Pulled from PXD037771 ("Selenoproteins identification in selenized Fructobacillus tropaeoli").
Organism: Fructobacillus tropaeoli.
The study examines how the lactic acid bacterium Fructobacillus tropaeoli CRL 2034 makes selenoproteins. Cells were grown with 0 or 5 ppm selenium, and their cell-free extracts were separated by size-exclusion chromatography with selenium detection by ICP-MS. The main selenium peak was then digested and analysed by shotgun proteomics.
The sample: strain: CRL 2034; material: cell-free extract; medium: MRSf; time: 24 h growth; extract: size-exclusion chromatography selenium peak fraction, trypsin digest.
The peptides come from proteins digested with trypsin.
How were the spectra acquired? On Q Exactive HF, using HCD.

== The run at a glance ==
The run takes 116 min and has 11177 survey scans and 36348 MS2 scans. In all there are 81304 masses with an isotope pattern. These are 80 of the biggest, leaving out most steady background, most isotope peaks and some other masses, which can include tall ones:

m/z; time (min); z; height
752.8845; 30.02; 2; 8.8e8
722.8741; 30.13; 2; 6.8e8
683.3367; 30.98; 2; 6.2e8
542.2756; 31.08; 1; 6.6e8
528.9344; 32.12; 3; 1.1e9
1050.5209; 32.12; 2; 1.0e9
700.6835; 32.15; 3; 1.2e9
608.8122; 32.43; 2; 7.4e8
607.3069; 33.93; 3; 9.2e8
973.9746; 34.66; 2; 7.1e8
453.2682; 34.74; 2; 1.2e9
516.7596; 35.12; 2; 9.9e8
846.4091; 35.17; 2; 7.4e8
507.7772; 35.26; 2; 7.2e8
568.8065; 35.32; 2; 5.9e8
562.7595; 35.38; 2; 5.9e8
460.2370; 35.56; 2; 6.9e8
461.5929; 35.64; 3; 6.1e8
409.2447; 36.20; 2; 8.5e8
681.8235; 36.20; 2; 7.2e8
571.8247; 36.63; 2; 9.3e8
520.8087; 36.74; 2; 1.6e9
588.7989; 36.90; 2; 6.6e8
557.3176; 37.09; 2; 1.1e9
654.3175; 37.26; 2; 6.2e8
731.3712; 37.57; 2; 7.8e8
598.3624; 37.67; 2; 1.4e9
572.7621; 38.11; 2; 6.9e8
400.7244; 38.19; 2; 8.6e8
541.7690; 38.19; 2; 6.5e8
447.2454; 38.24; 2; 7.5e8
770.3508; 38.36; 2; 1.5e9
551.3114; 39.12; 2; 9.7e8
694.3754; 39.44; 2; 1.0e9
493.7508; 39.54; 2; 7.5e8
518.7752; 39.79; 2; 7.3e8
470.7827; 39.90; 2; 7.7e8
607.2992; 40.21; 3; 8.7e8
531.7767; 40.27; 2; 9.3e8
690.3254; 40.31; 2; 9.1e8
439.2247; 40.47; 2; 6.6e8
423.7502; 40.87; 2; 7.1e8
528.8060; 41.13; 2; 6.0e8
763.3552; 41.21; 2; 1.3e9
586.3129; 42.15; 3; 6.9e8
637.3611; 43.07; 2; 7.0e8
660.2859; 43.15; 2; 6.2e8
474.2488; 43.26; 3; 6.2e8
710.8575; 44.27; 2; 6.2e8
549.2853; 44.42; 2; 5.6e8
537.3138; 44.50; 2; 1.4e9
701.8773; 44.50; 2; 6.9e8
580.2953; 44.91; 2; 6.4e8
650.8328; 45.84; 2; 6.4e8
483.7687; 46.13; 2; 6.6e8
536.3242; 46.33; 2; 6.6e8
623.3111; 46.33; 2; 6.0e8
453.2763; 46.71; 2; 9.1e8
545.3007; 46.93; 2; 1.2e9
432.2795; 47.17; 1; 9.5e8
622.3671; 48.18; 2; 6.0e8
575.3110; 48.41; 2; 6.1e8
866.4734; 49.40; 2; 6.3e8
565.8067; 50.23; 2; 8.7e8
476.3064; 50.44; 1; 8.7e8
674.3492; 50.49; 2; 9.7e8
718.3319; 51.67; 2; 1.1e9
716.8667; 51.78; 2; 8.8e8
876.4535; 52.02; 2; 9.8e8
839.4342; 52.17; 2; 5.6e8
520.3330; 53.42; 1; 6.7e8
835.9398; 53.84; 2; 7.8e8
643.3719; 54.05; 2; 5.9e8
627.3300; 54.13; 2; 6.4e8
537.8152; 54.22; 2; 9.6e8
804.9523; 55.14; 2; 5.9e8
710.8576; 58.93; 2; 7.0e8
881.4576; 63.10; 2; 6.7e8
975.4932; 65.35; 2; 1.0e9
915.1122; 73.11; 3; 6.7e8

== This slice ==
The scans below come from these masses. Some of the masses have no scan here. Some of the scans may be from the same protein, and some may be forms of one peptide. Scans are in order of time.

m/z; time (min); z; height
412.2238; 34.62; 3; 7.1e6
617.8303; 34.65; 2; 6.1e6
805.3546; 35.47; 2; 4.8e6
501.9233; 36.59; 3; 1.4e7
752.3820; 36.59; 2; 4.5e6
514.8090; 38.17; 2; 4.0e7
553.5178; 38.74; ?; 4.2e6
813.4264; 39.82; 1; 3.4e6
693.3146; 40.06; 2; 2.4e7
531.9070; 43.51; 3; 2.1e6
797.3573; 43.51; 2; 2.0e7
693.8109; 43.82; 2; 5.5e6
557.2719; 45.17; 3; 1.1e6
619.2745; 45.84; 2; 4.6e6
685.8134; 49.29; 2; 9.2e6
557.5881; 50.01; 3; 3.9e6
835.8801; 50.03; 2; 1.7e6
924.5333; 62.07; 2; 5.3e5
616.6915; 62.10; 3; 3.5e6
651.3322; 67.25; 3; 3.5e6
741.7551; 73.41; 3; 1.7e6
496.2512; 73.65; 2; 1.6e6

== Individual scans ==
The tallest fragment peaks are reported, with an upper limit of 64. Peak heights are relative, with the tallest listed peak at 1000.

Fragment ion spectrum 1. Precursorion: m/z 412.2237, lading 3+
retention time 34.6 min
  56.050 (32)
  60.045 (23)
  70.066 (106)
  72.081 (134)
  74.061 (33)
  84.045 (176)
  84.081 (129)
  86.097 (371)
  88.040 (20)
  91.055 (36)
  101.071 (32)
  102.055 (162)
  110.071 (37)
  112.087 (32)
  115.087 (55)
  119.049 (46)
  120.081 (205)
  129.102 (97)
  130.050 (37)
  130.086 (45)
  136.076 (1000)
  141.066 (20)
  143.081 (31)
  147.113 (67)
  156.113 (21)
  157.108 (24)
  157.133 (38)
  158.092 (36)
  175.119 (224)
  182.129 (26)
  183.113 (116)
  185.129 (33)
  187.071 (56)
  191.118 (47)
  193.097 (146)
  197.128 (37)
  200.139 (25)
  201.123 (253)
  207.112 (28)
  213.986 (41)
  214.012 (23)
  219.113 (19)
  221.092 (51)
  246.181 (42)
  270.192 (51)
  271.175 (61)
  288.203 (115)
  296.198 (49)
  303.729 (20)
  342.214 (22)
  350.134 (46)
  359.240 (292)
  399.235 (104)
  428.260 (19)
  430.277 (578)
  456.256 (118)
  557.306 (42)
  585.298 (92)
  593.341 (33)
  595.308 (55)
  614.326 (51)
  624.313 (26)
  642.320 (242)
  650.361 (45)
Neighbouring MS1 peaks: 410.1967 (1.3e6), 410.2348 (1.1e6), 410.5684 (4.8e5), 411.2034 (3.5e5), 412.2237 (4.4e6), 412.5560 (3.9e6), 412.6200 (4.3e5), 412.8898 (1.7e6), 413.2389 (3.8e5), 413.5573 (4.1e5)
Assigned peaks: 175.119 -> y1 +R, 288.203 -> y2 +L, 359.240 -> y3 +A, 430.277 -> y4 +A, 593.341 -> y5 +Y, 650.361 -> y6 +G, 270.192 -> b2 +RL, 399.235 -> b3 +E, 456.256 -> b4 +G, 585.298 -> b5 +E, 642.320 -> b6 +G, 157.108 -> y1-H2O, 158.092 -> y1-NH3, 271.175 -> y2-NH3, 342.214 -> y3-NH3, 191.118 -> b3-H2O 2+, 624.313 -> b6-H2O, 428.260 -> a4, 557.306 -> a5, 614.326 -> a6, 115.087 -> internal-AA-CO, 143.081 -> internal-AA, 157.133 -> internal-AL-CO, 185.129 -> internal-AL, 187.071 -> internal-EG, 193.097 -> internal-GY-CO, 221.092 -> internal-GY, 350.134 -> internal-EGY, 84.045 -> imm. E-H2O, 86.097 -> imm. L/I, 102.055 -> imm. E, 112.087 -> imm. R-NH3, 136.076 -> imm. Y
Best candidate: RLEGEGYAALR [near certain]
Protein: Fe-S cluster assembly ATPase SufC (SufC) (R53137_KAKDMLNK_01313, A0ABN9YWY1)

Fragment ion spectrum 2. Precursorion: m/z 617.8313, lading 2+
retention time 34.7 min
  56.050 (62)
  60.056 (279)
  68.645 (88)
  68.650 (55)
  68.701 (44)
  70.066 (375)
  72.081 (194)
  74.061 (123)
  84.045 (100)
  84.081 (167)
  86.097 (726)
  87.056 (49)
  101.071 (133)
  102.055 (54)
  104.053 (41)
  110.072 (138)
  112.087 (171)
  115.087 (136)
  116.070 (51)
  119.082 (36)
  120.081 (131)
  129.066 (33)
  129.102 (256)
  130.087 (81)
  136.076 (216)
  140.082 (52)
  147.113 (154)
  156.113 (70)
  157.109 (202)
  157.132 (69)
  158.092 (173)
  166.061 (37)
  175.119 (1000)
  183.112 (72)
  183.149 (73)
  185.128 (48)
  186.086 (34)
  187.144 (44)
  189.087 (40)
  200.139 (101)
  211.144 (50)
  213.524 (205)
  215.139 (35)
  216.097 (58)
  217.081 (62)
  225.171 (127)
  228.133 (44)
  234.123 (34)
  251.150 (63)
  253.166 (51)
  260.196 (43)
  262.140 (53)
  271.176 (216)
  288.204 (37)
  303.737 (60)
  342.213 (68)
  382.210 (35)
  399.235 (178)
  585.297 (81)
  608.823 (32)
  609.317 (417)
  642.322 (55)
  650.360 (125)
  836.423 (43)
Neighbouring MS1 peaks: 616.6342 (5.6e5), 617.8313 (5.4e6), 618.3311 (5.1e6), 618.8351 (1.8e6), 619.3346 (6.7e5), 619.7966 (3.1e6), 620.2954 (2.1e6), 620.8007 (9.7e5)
Same neutral mass as scan 1, in a different charge state and at about the same time. Recurring here: that scan's b3, b5, b6, y1, y2 and y6.
Assigned peaks: 175.119 -> y1 +R, 288.204 -> y2 +L, 650.360 -> y6, 836.423 -> y8 +GE, 399.235 -> b3 +RLE, 585.297 -> b5 +GE, 642.322 -> b6 +G, 157.109 -> y1-H2O, 158.092 -> y1-NH3, 271.176 -> y2-NH3, 342.213 -> y3-NH3, 253.166 -> b2-NH3, 382.210 -> b3-NH3, 608.823 -> p-H2O 2+, 609.317 -> p-NH3 2+, 157.132 -> internal-AL-CO, 185.128 -> internal-AL, 84.045 -> imm. E-H2O, 86.097 -> imm. L/I, 102.055 -> imm. E, 112.087 -> imm. R-NH3, 136.076 -> imm. Y
Best candidate: RLEGEGYAALR [near certain]
Protein: Fe-S cluster assembly ATPase SufC (SufC) (R53137_KAKDMLNK_01313, A0ABN9YWY1)

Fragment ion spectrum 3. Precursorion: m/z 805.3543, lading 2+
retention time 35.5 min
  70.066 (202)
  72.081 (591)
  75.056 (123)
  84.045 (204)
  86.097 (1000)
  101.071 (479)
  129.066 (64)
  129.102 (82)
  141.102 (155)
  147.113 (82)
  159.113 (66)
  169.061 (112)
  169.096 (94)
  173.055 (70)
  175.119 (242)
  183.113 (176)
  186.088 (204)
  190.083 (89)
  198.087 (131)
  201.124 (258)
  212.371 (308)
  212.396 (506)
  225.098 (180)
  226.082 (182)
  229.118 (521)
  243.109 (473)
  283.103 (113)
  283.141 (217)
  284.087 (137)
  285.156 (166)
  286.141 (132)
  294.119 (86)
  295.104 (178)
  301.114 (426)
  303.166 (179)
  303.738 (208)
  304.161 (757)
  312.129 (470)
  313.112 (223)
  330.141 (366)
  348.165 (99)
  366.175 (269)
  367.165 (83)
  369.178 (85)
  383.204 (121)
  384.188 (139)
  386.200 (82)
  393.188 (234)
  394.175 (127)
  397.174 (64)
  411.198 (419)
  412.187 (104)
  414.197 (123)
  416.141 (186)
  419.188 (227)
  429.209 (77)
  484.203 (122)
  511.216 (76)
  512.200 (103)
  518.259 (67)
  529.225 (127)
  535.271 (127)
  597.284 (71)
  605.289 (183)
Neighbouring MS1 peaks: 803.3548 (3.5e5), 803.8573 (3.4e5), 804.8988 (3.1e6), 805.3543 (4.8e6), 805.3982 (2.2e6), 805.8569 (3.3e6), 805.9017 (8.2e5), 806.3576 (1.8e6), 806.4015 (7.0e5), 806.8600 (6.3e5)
Assigned peaks: 175.119 -> y1 +R, 304.161 -> y2 +E, 419.188 -> y3 +D, 518.259 -> y4 +V, 605.289 -> y5 +S, 229.118 -> b2 +LD, 286.141 -> b3 +G, 414.197 -> b4 +Q, 529.225 -> b5 +D, 397.174 -> b4-NH3, 511.216 -> b5-H2O, 512.200 -> b5-NH3, 201.124 -> a2, 301.114 -> internal-DGQ, 416.141 -> internal-DGQD, 72.081 -> imm. V, 84.045 -> imm. E-H2O, 86.097 -> imm. L/I, 101.071 -> imm. Q
Best candidate: LDGQDLSEM[Oxidation]SVDER [near certain]
Protein: Fe-S cluster assembly ATPase SufC (SufC) (R53137_KAKDMLNK_01313, A0ABN9YWY1)

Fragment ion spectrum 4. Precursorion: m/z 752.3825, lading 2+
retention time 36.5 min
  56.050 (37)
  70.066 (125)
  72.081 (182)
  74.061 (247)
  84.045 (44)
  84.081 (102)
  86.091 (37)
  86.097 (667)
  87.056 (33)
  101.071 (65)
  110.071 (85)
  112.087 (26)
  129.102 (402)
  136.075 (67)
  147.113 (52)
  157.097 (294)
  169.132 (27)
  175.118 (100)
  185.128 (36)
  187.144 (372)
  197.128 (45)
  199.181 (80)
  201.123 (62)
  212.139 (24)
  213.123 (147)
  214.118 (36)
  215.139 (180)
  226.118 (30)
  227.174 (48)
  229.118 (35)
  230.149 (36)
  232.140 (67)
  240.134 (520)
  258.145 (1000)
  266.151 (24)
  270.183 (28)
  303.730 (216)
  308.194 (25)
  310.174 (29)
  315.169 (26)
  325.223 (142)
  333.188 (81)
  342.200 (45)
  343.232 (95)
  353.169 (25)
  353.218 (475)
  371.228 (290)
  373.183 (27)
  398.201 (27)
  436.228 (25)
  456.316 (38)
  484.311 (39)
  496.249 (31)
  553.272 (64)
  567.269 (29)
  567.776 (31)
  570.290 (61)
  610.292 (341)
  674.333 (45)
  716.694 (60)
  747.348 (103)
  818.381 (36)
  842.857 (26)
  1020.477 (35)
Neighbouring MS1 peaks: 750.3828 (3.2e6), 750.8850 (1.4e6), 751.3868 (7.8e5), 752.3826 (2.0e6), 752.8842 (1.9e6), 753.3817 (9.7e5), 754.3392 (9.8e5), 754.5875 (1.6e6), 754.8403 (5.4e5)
Assigned peaks: 175.118 -> y1 +R, 232.140 -> y2 +G, 333.188 -> y3 +T, 496.249 -> y4 +Y, 553.272 -> y5 +G, 610.292 -> y6 +G, 747.348 -> y7 +H, 818.381 -> y8 +A, 567.269 -> y11 2+ +IDS, 674.333 -> y13 2+ +TI, 157.097 -> b2 +GV, 258.145 -> b3 +T, 371.228 -> b4 +I, 484.311 -> b5 +I, 240.134 -> b3-H2O, 353.218 -> b4-H2O, 129.102 -> a2, 230.149 -> a3, 343.232 -> a4, 456.316 -> a5, 187.144 -> internal-TI-CO, 197.128 -> internal-TI-H2O, 199.181 -> internal-II-CO, 201.123 -> internal-VT, 215.139 -> internal-TI, 227.174 -> internal-II, 229.118 -> internal-ID, 342.200 -> internal-IID, 72.081 -> imm. V, 74.061 -> imm. T, 86.097 -> imm. L/I, 110.071 -> imm. H, 112.087 -> imm. R-NH3, 136.075 -> imm. Y, 567.776 -> y11 2+ 13C
Best candidate: GVTIIDSAHGGYTGR [near certain]
Protein: Contains DUF161 and DUF2179 domains (YitT) (R53137_KAKDMLNK_00101, A0ABN9YLG9)

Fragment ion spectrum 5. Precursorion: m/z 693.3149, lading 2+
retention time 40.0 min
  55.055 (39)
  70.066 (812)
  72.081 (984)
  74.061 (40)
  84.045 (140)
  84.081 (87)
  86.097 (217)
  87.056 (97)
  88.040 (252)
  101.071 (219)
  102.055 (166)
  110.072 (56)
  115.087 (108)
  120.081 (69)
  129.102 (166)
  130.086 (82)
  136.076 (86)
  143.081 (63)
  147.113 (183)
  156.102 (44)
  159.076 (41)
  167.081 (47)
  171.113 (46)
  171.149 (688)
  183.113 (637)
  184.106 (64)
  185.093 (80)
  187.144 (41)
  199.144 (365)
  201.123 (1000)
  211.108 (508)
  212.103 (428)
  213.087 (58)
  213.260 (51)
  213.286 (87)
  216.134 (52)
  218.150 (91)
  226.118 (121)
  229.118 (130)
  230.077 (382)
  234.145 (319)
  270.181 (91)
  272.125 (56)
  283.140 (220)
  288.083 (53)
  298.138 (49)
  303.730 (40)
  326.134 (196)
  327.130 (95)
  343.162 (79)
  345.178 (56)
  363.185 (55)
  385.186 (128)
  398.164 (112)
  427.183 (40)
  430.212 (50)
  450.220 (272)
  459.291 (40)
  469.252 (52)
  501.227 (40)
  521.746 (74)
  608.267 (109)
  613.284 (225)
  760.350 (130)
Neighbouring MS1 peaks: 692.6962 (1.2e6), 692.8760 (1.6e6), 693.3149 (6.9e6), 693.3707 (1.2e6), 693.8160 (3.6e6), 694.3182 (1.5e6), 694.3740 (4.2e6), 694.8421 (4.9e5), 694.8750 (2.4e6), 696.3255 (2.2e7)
Assigned peaks: 147.113 -> y1 +K, 234.145 -> y2 +S, 363.185 -> y3 +E, 450.220 -> y4 +S, 613.284 -> y5 +Y, 760.350 -> y6 +F, 521.746 -> y9 2+ +PNA, 229.118 -> b2 +EV, 129.102 -> y1-H2O, 130.086 -> y1-NH3, 216.134 -> y2-H2O, 345.178 -> y3-H2O, 211.108 -> b2-H2O, 326.134 -> b3-H2O, 608.267 -> b6-H2O, 102.055 -> a1, 201.123 -> a2, 184.106 -> internal-PN-CO, 185.093 -> internal-DP-CO, 212.103 -> internal-PN, 213.087 -> internal-DP, 283.140 -> internal-PNA, 327.130 -> internal-DPN, 398.164 -> internal-DPNA, 430.212 -> internal-PNAF, 70.066 -> imm. P, 72.081 -> imm. V, 84.045 -> imm. E-H2O, 84.081 -> imm. K-NH3, 87.056 -> imm. N, 88.040 -> imm. D, 120.081 -> imm. F, 136.076 -> imm. Y
Best candidate: EVDPNAFYSESK [near certain]
Protein: Contains DUF161 and DUF2179 domains (YitT) (R53137_KAKDMLNK_00101, A0ABN9YLG9)

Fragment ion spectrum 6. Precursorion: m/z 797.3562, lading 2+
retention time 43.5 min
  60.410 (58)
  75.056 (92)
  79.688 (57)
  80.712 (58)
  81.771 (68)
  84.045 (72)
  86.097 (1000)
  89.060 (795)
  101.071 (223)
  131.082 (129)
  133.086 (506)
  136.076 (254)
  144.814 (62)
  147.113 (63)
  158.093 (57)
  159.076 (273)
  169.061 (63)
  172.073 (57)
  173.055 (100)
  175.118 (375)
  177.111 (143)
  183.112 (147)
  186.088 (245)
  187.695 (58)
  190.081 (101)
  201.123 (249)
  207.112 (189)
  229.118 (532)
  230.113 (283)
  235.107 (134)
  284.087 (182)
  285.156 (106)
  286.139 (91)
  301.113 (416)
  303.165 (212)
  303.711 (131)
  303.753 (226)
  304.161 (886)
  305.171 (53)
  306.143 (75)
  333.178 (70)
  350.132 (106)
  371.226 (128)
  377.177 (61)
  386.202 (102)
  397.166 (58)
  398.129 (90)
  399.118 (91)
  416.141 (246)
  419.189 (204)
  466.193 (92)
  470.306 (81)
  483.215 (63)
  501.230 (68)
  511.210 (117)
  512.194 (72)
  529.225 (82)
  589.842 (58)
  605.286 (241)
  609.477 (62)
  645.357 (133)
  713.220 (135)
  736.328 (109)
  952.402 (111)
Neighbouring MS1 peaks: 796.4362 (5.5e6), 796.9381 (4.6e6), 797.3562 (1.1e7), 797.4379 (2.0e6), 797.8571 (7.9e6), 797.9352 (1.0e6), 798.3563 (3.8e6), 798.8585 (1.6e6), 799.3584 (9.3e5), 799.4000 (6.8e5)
Against scan 3, the neutral mass is about 16.00 Da lighter. The peaks in common include scan 3's b2, b3, b5, y1, y2, y3 and y5.
Assigned peaks: 175.118 -> y1 +R, 304.161 -> y2 +E, 419.189 -> y3 +D, 605.286 -> y5 +SV, 736.328 -> y6 +M, 952.402 -> y8 +SE, 229.118 -> b2 +LD, 286.139 -> b3 +G, 529.225 -> b5 +QD, 158.093 -> y1-NH3, 501.230 -> y4-NH3, 511.210 -> b5-H2O, 512.194 -> b5-NH3, 201.123 -> a2, 301.113 -> internal-DGQ, 416.141 -> internal-DGQD, 84.045 -> imm. E-H2O, 86.097 -> imm. L/I, 101.071 -> imm. Q
Best candidate: LDGQDLSEMSVDER [near certain]
Protein: Fe-S cluster assembly ATPase SufC (SufC) (R53137_KAKDMLNK_01313, A0ABN9YWY1)

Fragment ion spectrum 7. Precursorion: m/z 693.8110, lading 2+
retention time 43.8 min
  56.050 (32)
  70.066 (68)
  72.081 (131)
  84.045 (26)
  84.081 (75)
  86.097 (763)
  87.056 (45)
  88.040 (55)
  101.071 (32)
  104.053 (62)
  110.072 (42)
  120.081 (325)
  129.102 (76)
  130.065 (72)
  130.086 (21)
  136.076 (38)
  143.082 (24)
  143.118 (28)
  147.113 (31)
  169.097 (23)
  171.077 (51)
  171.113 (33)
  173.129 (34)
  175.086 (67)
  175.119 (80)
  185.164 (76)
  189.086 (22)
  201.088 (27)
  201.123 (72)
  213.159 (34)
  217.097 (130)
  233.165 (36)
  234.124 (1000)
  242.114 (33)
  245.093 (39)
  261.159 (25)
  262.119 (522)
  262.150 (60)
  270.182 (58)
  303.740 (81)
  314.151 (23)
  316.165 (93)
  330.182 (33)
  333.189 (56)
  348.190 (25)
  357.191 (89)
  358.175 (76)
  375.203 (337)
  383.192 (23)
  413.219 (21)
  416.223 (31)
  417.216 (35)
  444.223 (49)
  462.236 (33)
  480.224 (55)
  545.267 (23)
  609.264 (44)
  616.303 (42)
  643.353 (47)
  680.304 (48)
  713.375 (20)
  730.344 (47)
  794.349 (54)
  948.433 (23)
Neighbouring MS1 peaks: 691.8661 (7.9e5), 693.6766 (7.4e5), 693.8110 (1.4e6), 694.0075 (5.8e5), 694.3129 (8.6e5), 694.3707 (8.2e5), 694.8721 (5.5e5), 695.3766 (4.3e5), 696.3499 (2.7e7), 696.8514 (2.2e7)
Assigned peaks: 175.119 -> y1 +R, 262.150 -> y2 +S, 333.189 -> y3 +A, 480.224 -> y4 +M[Oxidation], 609.264 -> y5 +E, 680.304 -> y6 +A, 794.349 -> y7 +N, 262.119 -> b2 +NF, 375.203 -> b3 +L, 462.236 -> b4 +S, 316.165 -> y3-NH3, 416.223 -> y4-CH4SO, 545.267 -> y5-CH4SO, 616.303 -> y6-CH4SO, 730.344 -> y7-CH4SO, 245.093 -> b2-NH3, 357.191 -> b3-H2O, 358.175 -> b3-NH3, 444.223 -> b4-H2O, 87.056 -> a1, 234.124 -> a2, 173.129 -> internal-LS-CO, 201.088 -> internal-AE, 201.123 -> internal-LS, 233.165 -> internal-FL-CO, 261.159 -> internal-FL, 330.182 -> internal-FLS-H2O, 348.190 -> internal-FLS, 84.045 -> imm. E-H2O, 86.097 -> imm. L/I, 104.053 -> imm. M, 120.081 -> imm. F
Best candidate: NFLSMNAEM[Oxidation]ASR [near certain]
Protein: Fe-S cluster assembly ATPase SufC (SufC) (R53137_KAKDMLNK_01313, A0ABN9YWY1)

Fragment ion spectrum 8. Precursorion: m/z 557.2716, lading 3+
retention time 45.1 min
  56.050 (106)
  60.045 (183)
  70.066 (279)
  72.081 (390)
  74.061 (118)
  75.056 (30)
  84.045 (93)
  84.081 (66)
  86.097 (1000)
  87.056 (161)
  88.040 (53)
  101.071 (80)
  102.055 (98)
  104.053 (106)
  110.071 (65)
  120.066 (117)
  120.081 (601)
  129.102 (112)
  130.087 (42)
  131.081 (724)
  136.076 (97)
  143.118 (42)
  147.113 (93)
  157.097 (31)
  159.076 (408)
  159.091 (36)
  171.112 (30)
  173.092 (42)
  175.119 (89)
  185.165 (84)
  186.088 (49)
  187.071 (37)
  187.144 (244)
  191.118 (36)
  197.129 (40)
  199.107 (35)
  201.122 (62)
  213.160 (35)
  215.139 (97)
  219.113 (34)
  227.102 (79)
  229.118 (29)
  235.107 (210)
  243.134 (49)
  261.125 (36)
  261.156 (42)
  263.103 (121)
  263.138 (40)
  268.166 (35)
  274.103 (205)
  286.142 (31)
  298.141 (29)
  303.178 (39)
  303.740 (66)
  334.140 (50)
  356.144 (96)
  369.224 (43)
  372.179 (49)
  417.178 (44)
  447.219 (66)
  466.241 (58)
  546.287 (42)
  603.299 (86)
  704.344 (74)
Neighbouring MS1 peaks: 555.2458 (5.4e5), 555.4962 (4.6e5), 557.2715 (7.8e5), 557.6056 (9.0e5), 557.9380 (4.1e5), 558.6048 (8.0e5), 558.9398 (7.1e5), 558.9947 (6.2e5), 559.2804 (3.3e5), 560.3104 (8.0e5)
Assigned peaks: 175.119 -> y1 +R, 303.178 -> y2 +Q, 466.241 -> y3 +Y, 603.299 -> y4 +H, 704.344 -> y5 +T, 159.076 -> b2 +SA, 274.103 -> b3 +D, 60.045 -> a1, 131.081 -> a2, 173.092 -> internal-AT, 187.071 -> internal-AD, 187.144 -> internal-TL-CO, 191.118 -> internal-FA-CO, 197.129 -> internal-TL-H2O, 215.139 -> internal-TL, 219.113 -> internal-FA, 235.107 -> internal-DF-CO, 261.125 -> internal-LM[Oxidation], 263.103 -> internal-DF, 334.140 -> internal-ADF, 74.061 -> imm. T, 84.045 -> imm. Q-NH3, 86.097 -> imm. L/I, 88.040 -> imm. D, 101.071 -> imm. Q, 104.053 -> imm. M, 110.071 -> imm. H, 120.081 -> imm. F, 136.076 -> imm. Y
Best candidate: SADFATLM[Oxidation]ITHYQR [near certain]
Protein: Fe-S cluster assembly ATPase SufC (SufC) (R53137_KAKDMLNK_01313, A0ABN9YWY1)

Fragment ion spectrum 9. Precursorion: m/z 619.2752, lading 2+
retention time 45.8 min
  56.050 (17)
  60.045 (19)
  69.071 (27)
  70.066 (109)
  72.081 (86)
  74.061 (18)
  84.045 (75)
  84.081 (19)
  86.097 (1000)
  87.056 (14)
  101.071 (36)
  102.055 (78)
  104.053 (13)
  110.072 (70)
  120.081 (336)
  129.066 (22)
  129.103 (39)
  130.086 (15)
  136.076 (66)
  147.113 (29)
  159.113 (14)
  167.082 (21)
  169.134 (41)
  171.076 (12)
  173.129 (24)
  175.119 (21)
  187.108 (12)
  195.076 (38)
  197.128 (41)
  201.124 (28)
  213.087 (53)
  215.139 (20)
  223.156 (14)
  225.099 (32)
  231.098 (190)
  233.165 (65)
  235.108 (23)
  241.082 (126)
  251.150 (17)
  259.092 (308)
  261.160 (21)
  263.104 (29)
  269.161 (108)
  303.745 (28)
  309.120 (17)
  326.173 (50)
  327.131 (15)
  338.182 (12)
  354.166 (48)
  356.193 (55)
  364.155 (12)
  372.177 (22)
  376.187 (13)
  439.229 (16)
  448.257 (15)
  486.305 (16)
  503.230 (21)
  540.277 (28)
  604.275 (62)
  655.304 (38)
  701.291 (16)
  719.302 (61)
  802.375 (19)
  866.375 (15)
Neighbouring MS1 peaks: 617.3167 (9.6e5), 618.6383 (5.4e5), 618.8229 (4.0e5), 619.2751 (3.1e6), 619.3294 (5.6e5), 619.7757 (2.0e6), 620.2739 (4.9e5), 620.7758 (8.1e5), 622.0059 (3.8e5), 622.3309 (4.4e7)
Assigned peaks: 269.161 -> y2 +HI, 356.193 -> y3 +S, 503.230 -> y4 +M[Oxidation], 604.275 -> y5 +T, 719.302 -> y6 +D, 866.375 -> y7 +F, 259.092 -> b2 +EE, 372.177 -> b3 +I, 251.150 -> y2-H2O, 338.182 -> y3-H2O, 439.229 -> y4-CH4SO, 540.277 -> y5-CH4SO, 655.304 -> y6-CH4SO, 701.291 -> y6-H2O, 802.375 -> y7-CH4SO, 241.082 -> b2-H2O, 354.166 -> b3-H2O, 102.055 -> a1, 231.098 -> a2, 225.099 -> internal-SH, 233.165 -> internal-IF-CO, 235.108 -> internal-FD-CO, 261.160 -> internal-IF, 263.104 -> internal-FD, 376.187 -> internal-IFD, 60.045 -> imm. S, 74.061 -> imm. T, 84.045 -> imm. E-H2O, 86.097 -> imm. L/I, 104.053 -> imm. M, 110.072 -> imm. H, 120.081 -> imm. F
Best candidate: EEIFDTM[Oxidation]SHI [near certain]
Protein: UPF0237 protein FTRO_0020780 (FTRO_0020780, A0A3F3GXM3)

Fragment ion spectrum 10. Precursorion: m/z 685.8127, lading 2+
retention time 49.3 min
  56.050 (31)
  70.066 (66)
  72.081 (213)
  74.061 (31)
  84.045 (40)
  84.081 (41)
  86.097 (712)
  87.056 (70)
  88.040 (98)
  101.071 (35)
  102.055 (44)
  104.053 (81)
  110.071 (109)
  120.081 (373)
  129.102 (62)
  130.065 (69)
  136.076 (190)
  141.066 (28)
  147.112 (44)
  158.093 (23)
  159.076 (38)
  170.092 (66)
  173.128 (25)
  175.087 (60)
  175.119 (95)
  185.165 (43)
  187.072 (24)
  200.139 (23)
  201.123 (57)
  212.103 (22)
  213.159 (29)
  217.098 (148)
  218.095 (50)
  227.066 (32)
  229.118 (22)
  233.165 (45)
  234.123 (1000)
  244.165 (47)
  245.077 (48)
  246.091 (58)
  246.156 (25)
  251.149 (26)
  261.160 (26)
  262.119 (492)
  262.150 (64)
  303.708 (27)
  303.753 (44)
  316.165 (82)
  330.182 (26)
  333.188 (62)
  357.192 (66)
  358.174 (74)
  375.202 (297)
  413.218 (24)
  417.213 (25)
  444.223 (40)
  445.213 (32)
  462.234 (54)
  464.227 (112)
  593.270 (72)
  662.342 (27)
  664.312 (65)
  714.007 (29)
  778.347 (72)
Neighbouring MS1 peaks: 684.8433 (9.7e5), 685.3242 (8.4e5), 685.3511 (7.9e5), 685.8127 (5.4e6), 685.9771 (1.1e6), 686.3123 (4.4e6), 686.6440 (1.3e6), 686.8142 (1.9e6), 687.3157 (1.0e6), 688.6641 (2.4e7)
Against scan 7, the neutral mass is about 16.00 Da lighter. The peaks in common include scan 7's b2, b3, b4, y1, y2 and y3. Shifted by that mass: that scan's y4 to 464.227, y6 to 664.312.
Assigned peaks: 175.119 -> y1 +R, 262.150 -> y2 +S, 333.188 -> y3 +A, 464.227 -> y4 +M, 664.312 -> y6 +AE, 262.119 -> b2 +NF, 375.202 -> b3 +L, 462.234 -> b4 +S, 593.270 -> b5 +M, 778.347 -> b7 +NA, 158.093 -> y1-NH3, 316.165 -> y3-NH3, 357.192 -> b3-H2O, 358.174 -> b3-NH3, 444.223 -> b4-H2O, 445.213 -> b4-NH3, 87.056 -> a1, 234.123 -> a2, 141.066 -> internal-AS-H2O, 159.076 -> internal-AS, 173.128 -> internal-LS-CO, 201.123 -> internal-LS, 218.095 -> internal-MN-CO, 233.165 -> internal-FL-CO, 246.091 -> internal-MN, 261.160 -> internal-FL, 84.045 -> imm. E-H2O, 86.097 -> imm. L/I, 102.055 -> imm. E, 104.053 -> imm. M, 120.081 -> imm. F
Best candidate: NFLSMNAEMASR [near certain]
Protein: Fe-S cluster assembly ATPase SufC (SufC) (R53137_KAKDMLNK_01313, A0ABN9YWY1)

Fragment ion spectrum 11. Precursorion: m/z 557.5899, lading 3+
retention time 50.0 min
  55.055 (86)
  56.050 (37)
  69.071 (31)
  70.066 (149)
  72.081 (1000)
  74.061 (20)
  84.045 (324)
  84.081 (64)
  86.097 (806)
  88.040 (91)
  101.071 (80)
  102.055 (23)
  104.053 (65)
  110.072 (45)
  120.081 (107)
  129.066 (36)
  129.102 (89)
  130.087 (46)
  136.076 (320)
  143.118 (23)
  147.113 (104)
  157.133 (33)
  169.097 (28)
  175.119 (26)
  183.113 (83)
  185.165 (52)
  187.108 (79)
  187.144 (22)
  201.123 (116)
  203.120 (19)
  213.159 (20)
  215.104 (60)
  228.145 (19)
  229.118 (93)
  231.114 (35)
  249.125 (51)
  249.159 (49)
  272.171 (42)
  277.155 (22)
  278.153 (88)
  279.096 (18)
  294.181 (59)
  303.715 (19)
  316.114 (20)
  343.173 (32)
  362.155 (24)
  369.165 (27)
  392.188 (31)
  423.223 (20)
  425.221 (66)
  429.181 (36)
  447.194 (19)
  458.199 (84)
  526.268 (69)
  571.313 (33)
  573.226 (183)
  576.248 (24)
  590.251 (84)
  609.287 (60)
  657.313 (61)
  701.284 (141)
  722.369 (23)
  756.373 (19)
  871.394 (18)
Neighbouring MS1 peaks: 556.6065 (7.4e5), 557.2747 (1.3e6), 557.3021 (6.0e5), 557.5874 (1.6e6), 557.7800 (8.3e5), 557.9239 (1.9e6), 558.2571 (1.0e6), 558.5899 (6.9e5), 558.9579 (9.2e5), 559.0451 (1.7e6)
Assigned peaks: 147.113 -> y1 +K, 74.061 -> y1 2+, 278.153 -> y2 +M, 425.221 -> y3 +F, 526.268 -> y4 +T, 657.313 -> y5 +M, 756.373 -> y6 +V, 871.394 -> y7 +D, 228.145 -> b2 +RA, 343.173 -> b3 +D, 458.199 -> b4 +D, 573.226 -> b5 +D, 701.284 -> b6 +Q, 129.102 -> y1-H2O, 130.087 -> y1-NH3, 447.194 -> internal-DVMT, 72.081 -> imm. V, 84.045 -> imm. Q-NH3, 84.081 -> imm. K-NH3, 88.040 -> imm. D, 101.071 -> imm. Q, 104.053 -> imm. M, 120.081 -> imm. F
Best candidate: RADDDQVDVMTFMK [near certain]
Protein: Fe-S cluster assembly ATPase SufC (SufC) (R53137_KAKDMLNK_01313, A0ABN9YWY1)

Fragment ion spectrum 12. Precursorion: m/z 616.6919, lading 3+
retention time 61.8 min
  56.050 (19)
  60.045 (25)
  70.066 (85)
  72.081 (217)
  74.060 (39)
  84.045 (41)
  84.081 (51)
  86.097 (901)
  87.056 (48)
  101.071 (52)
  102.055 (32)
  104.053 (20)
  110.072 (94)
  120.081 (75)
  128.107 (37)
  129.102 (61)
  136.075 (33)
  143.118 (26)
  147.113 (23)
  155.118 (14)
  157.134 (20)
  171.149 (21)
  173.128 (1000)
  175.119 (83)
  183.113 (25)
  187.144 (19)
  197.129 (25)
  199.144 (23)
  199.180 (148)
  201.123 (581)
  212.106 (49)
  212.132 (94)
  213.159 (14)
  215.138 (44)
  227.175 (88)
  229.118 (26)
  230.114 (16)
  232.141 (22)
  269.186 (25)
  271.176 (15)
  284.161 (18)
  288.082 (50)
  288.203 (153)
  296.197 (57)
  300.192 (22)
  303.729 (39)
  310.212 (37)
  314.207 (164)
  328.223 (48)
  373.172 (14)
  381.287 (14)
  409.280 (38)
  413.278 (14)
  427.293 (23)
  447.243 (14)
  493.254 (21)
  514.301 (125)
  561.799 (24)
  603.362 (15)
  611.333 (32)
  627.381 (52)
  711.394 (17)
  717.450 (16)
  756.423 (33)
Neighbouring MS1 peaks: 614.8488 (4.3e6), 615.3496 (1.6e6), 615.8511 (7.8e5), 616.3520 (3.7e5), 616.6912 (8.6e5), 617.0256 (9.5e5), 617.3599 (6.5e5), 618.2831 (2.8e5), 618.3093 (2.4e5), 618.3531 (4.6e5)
Assigned peaks: 175.119 -> y1 +R, 288.203 -> y2 +L, 514.301 -> y4 +PE, 627.381 -> y5 +L, 756.423 -> y6 +E, 447.243 -> y7 2+ +H, 561.799 -> y9 2+ +TQ, 611.333 -> y10 2+ +V, 711.394 -> y12 2+ +TV, 201.123 -> b2 +SI, 314.207 -> b3 +L, 427.293 -> b4 +L, 271.176 -> y2-NH3, 183.113 -> b2-H2O, 296.197 -> b3-H2O, 409.280 -> b4-H2O, 60.045 -> a1, 173.128 -> a2, 171.149 -> internal-VV-CO, 187.144 -> internal-LT-CO, 197.129 -> internal-LT-H2O, 199.144 -> internal-VV, 199.180 -> internal-IL-CO, 215.138 -> internal-LT, 227.175 -> internal-IL, 230.114 -> internal-TQ, 300.192 -> internal-TVV, 310.212 -> internal-LLT-H2O, 328.223 -> internal-LLT, 413.278 -> internal-LTVV, 70.066 -> imm. P, 72.081 -> imm. V, 74.060 -> imm. T, 84.045 -> imm. E-H2O, 86.097 -> imm. L/I, 101.071 -> imm. Q, 102.055 -> imm. E, 110.072 -> imm. H
Best candidate: SILLTVVTQHELPELR [near certain]
Protein: Contains DUF161 and DUF2179 domains (YitT) (R53137_KAKDMLNK_00101, A0ABN9YLG9)

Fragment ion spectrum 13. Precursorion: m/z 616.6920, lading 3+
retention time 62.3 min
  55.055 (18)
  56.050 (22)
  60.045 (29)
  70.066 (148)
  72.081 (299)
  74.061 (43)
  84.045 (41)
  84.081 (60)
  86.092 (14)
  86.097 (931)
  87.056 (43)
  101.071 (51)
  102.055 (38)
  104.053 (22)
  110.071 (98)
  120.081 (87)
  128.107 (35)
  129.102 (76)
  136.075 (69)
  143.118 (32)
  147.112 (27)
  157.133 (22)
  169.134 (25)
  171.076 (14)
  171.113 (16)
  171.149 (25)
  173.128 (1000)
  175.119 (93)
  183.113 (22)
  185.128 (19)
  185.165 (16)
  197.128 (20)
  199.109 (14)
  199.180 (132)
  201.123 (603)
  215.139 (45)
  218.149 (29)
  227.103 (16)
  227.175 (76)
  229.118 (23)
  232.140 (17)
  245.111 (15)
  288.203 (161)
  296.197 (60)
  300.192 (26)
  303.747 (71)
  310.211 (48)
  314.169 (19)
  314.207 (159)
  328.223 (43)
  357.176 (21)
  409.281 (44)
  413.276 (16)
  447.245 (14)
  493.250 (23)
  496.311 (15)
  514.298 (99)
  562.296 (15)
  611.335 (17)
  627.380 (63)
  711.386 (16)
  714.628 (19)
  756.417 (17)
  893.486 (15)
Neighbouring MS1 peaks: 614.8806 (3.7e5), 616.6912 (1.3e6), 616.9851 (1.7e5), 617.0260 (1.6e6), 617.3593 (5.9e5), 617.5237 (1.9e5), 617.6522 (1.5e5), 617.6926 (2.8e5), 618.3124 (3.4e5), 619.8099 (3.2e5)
The same precursor as scan 12. The peaks in common include scan 12's b3, y1, y2, y4, y5, y6, y7 2+ and y12 2+.
Assigned peaks: 175.119 -> y1 +R, 288.203 -> y2 +L, 514.298 -> y4 +PE, 627.380 -> y5 +L, 756.417 -> y6 +E, 893.486 -> y7 +H, 447.245 -> y7 2+, 711.386 -> y12 2+, 201.123 -> b2 +SI, 314.207 -> b3 +L, 183.113 -> b2-H2O, 296.197 -> b3-H2O, 409.281 -> b4-H2O, 60.045 -> a1, 173.128 -> a2, 197.128 -> internal-LT-H2O, 199.109 -> internal-PE-CO, 199.180 -> internal-IL-CO, 215.139 -> internal-LT, 227.103 -> internal-PE, 227.175 -> internal-IL, 300.192 -> internal-TVV, 310.211 -> internal-LLT-H2O, 328.223 -> internal-LLT, 413.276 -> internal-LTVV, 70.066 -> imm. P, 72.081 -> imm. V, 74.061 -> imm. T, 84.045 -> imm. E-H2O, 86.097 -> imm. L/I, 101.071 -> imm. Q, 102.055 -> imm. E, 110.071 -> imm. H
Best candidate: SILLTVVTQHELPELR [near certain]
Protein: Contains DUF161 and DUF2179 domains (YitT) (R53137_KAKDMLNK_00101, A0ABN9YLG9)

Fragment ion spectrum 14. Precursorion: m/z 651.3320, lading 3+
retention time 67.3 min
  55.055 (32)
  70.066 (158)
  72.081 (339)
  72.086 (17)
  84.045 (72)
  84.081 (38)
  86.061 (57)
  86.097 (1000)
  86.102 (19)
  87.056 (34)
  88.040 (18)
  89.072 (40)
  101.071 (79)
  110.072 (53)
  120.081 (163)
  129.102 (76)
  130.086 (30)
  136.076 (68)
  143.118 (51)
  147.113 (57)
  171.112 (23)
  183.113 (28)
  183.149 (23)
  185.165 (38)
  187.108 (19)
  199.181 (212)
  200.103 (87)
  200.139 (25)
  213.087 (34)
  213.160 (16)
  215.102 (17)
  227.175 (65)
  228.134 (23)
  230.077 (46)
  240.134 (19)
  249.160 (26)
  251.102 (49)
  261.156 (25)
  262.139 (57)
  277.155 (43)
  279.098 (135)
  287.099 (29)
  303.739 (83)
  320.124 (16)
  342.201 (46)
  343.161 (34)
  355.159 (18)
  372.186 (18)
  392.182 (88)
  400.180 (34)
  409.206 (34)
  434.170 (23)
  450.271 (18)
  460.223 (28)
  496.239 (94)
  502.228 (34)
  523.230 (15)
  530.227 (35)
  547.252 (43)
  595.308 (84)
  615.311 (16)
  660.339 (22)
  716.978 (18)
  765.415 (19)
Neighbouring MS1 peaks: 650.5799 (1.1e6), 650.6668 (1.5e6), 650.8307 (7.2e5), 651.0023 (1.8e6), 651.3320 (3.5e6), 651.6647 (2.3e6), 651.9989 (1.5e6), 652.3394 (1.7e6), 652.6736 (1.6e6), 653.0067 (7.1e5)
Assigned peaks: none made
Best candidate: not identified

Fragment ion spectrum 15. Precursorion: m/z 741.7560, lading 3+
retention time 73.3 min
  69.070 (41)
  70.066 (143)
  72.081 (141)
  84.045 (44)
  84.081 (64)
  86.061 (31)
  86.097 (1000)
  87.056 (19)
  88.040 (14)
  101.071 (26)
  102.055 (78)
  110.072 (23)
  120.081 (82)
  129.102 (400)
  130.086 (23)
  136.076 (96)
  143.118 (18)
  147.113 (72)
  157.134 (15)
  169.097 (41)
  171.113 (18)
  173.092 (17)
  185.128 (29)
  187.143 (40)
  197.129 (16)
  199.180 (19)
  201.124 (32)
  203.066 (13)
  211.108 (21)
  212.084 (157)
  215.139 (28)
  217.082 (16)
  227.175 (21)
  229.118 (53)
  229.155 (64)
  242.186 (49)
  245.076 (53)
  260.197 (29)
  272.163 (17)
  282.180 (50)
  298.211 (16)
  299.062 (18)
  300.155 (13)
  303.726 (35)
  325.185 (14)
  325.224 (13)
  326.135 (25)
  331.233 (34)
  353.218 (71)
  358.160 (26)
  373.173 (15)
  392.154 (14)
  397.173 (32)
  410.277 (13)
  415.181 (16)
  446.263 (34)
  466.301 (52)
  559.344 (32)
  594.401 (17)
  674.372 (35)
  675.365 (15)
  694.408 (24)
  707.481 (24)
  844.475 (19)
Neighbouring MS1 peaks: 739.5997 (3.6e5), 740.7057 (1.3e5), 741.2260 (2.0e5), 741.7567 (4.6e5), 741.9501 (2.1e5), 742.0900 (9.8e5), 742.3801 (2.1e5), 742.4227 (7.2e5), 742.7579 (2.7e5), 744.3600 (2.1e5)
Assigned peaks: 147.113 -> y1 +K, 260.197 -> y2 +L, 331.233 -> y3 +A, 446.263 -> y4 +D, 559.344 -> y5 +I, 674.372 -> y6 +D, 844.475 -> y8 +GL, 242.186 -> b2 +IK, 410.277 -> b4 +PA, 594.401 -> b6 +IA, 707.481 -> b7 +I, 129.102 -> y1-H2O, 130.086 -> y1-NH3, 197.129 -> b4-NH3 2+, 143.118 -> internal-GL-CO, 157.134 -> internal-AI-CO, 169.097 -> internal-PA, 171.113 -> internal-GL, 185.128 -> internal-AI, 199.180 -> internal-IL-CO, 201.124 -> internal-LD-CO, 203.066 -> internal-DS, 217.082 -> internal-DE-CO, 227.175 -> internal-IL, 229.118 -> internal-LD, 245.076 -> internal-DE, 282.180 -> internal-PAI, 298.211 -> internal-IAI, 300.155 -> internal-IDA, 353.218 -> internal-PAIA, 358.160 -> internal-LDE, 373.173 -> internal-IDSG, 415.181 -> internal-DIDA, 466.301 -> internal-PAIAI, 70.066 -> imm. P, 84.045 -> imm. E-H2O, 84.081 -> imm. K-NH3, 86.097 -> imm. L/I, 88.040 -> imm. D, 102.055 -> imm. E
Best candidate: IKPAIAILDEIDSGLDIDALK [near certain]
Protein: Fe-S cluster assembly ATPase SufC (SufC) (R53137_KAKDMLNK_01313, A0ABN9YWY1)

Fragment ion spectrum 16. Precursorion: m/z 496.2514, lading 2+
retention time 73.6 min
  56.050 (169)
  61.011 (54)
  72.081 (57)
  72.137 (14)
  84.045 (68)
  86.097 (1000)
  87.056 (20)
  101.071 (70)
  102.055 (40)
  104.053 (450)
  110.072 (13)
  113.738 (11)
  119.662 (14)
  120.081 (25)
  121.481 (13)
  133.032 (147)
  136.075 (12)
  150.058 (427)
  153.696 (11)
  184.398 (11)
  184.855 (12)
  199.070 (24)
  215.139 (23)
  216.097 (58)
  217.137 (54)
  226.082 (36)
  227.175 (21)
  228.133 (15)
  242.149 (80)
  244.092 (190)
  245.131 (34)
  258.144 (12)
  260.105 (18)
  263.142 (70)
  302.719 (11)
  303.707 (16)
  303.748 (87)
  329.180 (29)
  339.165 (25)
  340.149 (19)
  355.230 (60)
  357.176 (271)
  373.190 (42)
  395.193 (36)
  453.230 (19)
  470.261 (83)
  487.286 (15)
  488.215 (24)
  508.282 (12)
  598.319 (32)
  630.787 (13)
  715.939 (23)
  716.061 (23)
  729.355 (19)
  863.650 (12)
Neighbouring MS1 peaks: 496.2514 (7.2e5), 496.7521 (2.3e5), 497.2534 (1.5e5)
Assigned peaks: 150.058 -> y1 +M, 263.142 -> y2 +L, 244.092 -> b2 +NE, 357.176 -> b3 +I, 470.261 -> b4 +L, 598.319 -> b5 +Q, 729.355 -> b6 +M, 245.131 -> y2-H2O, 226.082 -> b2-H2O, 339.165 -> b3-H2O, 340.149 -> b3-NH3, 453.230 -> b4-NH3, 87.056 -> a1, 216.097 -> a2, 329.180 -> a3, 227.175 -> internal-IL, 242.149 -> internal-LQ, 260.105 -> internal-QM, 373.190 -> internal-LQM, 84.045 -> imm. E-H2O, 86.097 -> imm. L/I, 101.071 -> imm. Q, 102.055 -> imm. E, 104.053 -> imm. M
Best candidate: NEILQMLM [near certain]
Protein: Fe-S cluster assembly ATPase SufC (SufC) (R53137_KAKDMLNK_01313, A0ABN9YWY1)

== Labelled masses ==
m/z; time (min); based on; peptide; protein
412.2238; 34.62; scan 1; RLEGEGYAALR; Fe-S cluster assembly ATPase SufC (SufC) (A0ABN9YWY1)
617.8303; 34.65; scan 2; RLEGEGYAALR; Fe-S cluster assembly ATPase SufC (SufC) (A0ABN9YWY1)
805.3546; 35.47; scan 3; LDGQDLSEM[Oxidation]SVDER; Fe-S cluster assembly ATPase SufC (SufC) (A0ABN9YWY1)
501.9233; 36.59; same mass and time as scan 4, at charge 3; GVTIIDSAHGGYTGR; Contains DUF161 and DUF2179 domains (YitT) (A0ABN9YLG9)
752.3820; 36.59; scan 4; GVTIIDSAHGGYTGR; Contains DUF161 and DUF2179 domains (YitT) (A0ABN9YLG9)
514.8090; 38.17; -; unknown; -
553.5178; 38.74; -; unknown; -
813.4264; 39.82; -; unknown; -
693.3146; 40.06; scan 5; EVDPNAFYSESK; Contains DUF161 and DUF2179 domains (YitT) (A0ABN9YLG9)
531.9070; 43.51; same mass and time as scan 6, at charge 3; LDGQDLSEMSVDER; Fe-S cluster assembly ATPase SufC (SufC) (A0ABN9YWY1)
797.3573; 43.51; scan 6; LDGQDLSEMSVDER; Fe-S cluster assembly ATPase SufC (SufC) (A0ABN9YWY1)
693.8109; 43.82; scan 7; NFLSMNAEM[Oxidation]ASR; Fe-S cluster assembly ATPase SufC (SufC) (A0ABN9YWY1)
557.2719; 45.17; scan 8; SADFATLM[Oxidation]ITHYQR; Fe-S cluster assembly ATPase SufC (SufC) (A0ABN9YWY1)
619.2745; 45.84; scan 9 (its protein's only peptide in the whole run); EEIFDTM[Oxidation]SHI; UPF0237 protein FTRO_0020780 (A0A3F3GXM3) (rests on one peptide)
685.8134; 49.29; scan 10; NFLSMNAEMASR; Fe-S cluster assembly ATPase SufC (SufC) (A0ABN9YWY1)
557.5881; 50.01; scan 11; RADDDQVDVMTFMK; Fe-S cluster assembly ATPase SufC (SufC) (A0ABN9YWY1)
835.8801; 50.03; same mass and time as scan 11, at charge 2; RADDDQVDVMTFMK; Fe-S cluster assembly ATPase SufC (SufC) (A0ABN9YWY1)
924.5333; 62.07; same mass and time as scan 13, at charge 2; SILLTVVTQHELPELR; Contains DUF161 and DUF2179 domains (YitT) (A0ABN9YLG9)
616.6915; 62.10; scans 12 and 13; SILLTVVTQHELPELR; Contains DUF161 and DUF2179 domains (YitT) (A0ABN9YLG9)
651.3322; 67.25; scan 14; unknown; -
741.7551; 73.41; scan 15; IKPAIAILDEIDSGLDIDALK; Fe-S cluster assembly ATPase SufC (SufC) (A0ABN9YWY1)
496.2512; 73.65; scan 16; NEILQMLM; Fe-S cluster assembly ATPase SufC (SufC) (A0ABN9YWY1)

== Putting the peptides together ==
- Scans 1, 2, 3, 6, 7, 8, 10, 11, 15 and 16: 7 peptides of Fe-S cluster assembly ATPase SufC (SufC) (R53137_KAKDMLNK_01313, A0ABN9YWY1). These scans cover residues 64-77, 109-122, 129-140, 154-182, 193-206 and 235-245 of its 262 residues.
- Scans 4, 5, 12 and 13: 3 peptides of Contains DUF161 and DUF2179 domains (YitT) (R53137_KAKDMLNK_00101, A0ABN9YLG9). These scans cover residues 227-241, 244-259 and 264-275 of its 288 residues.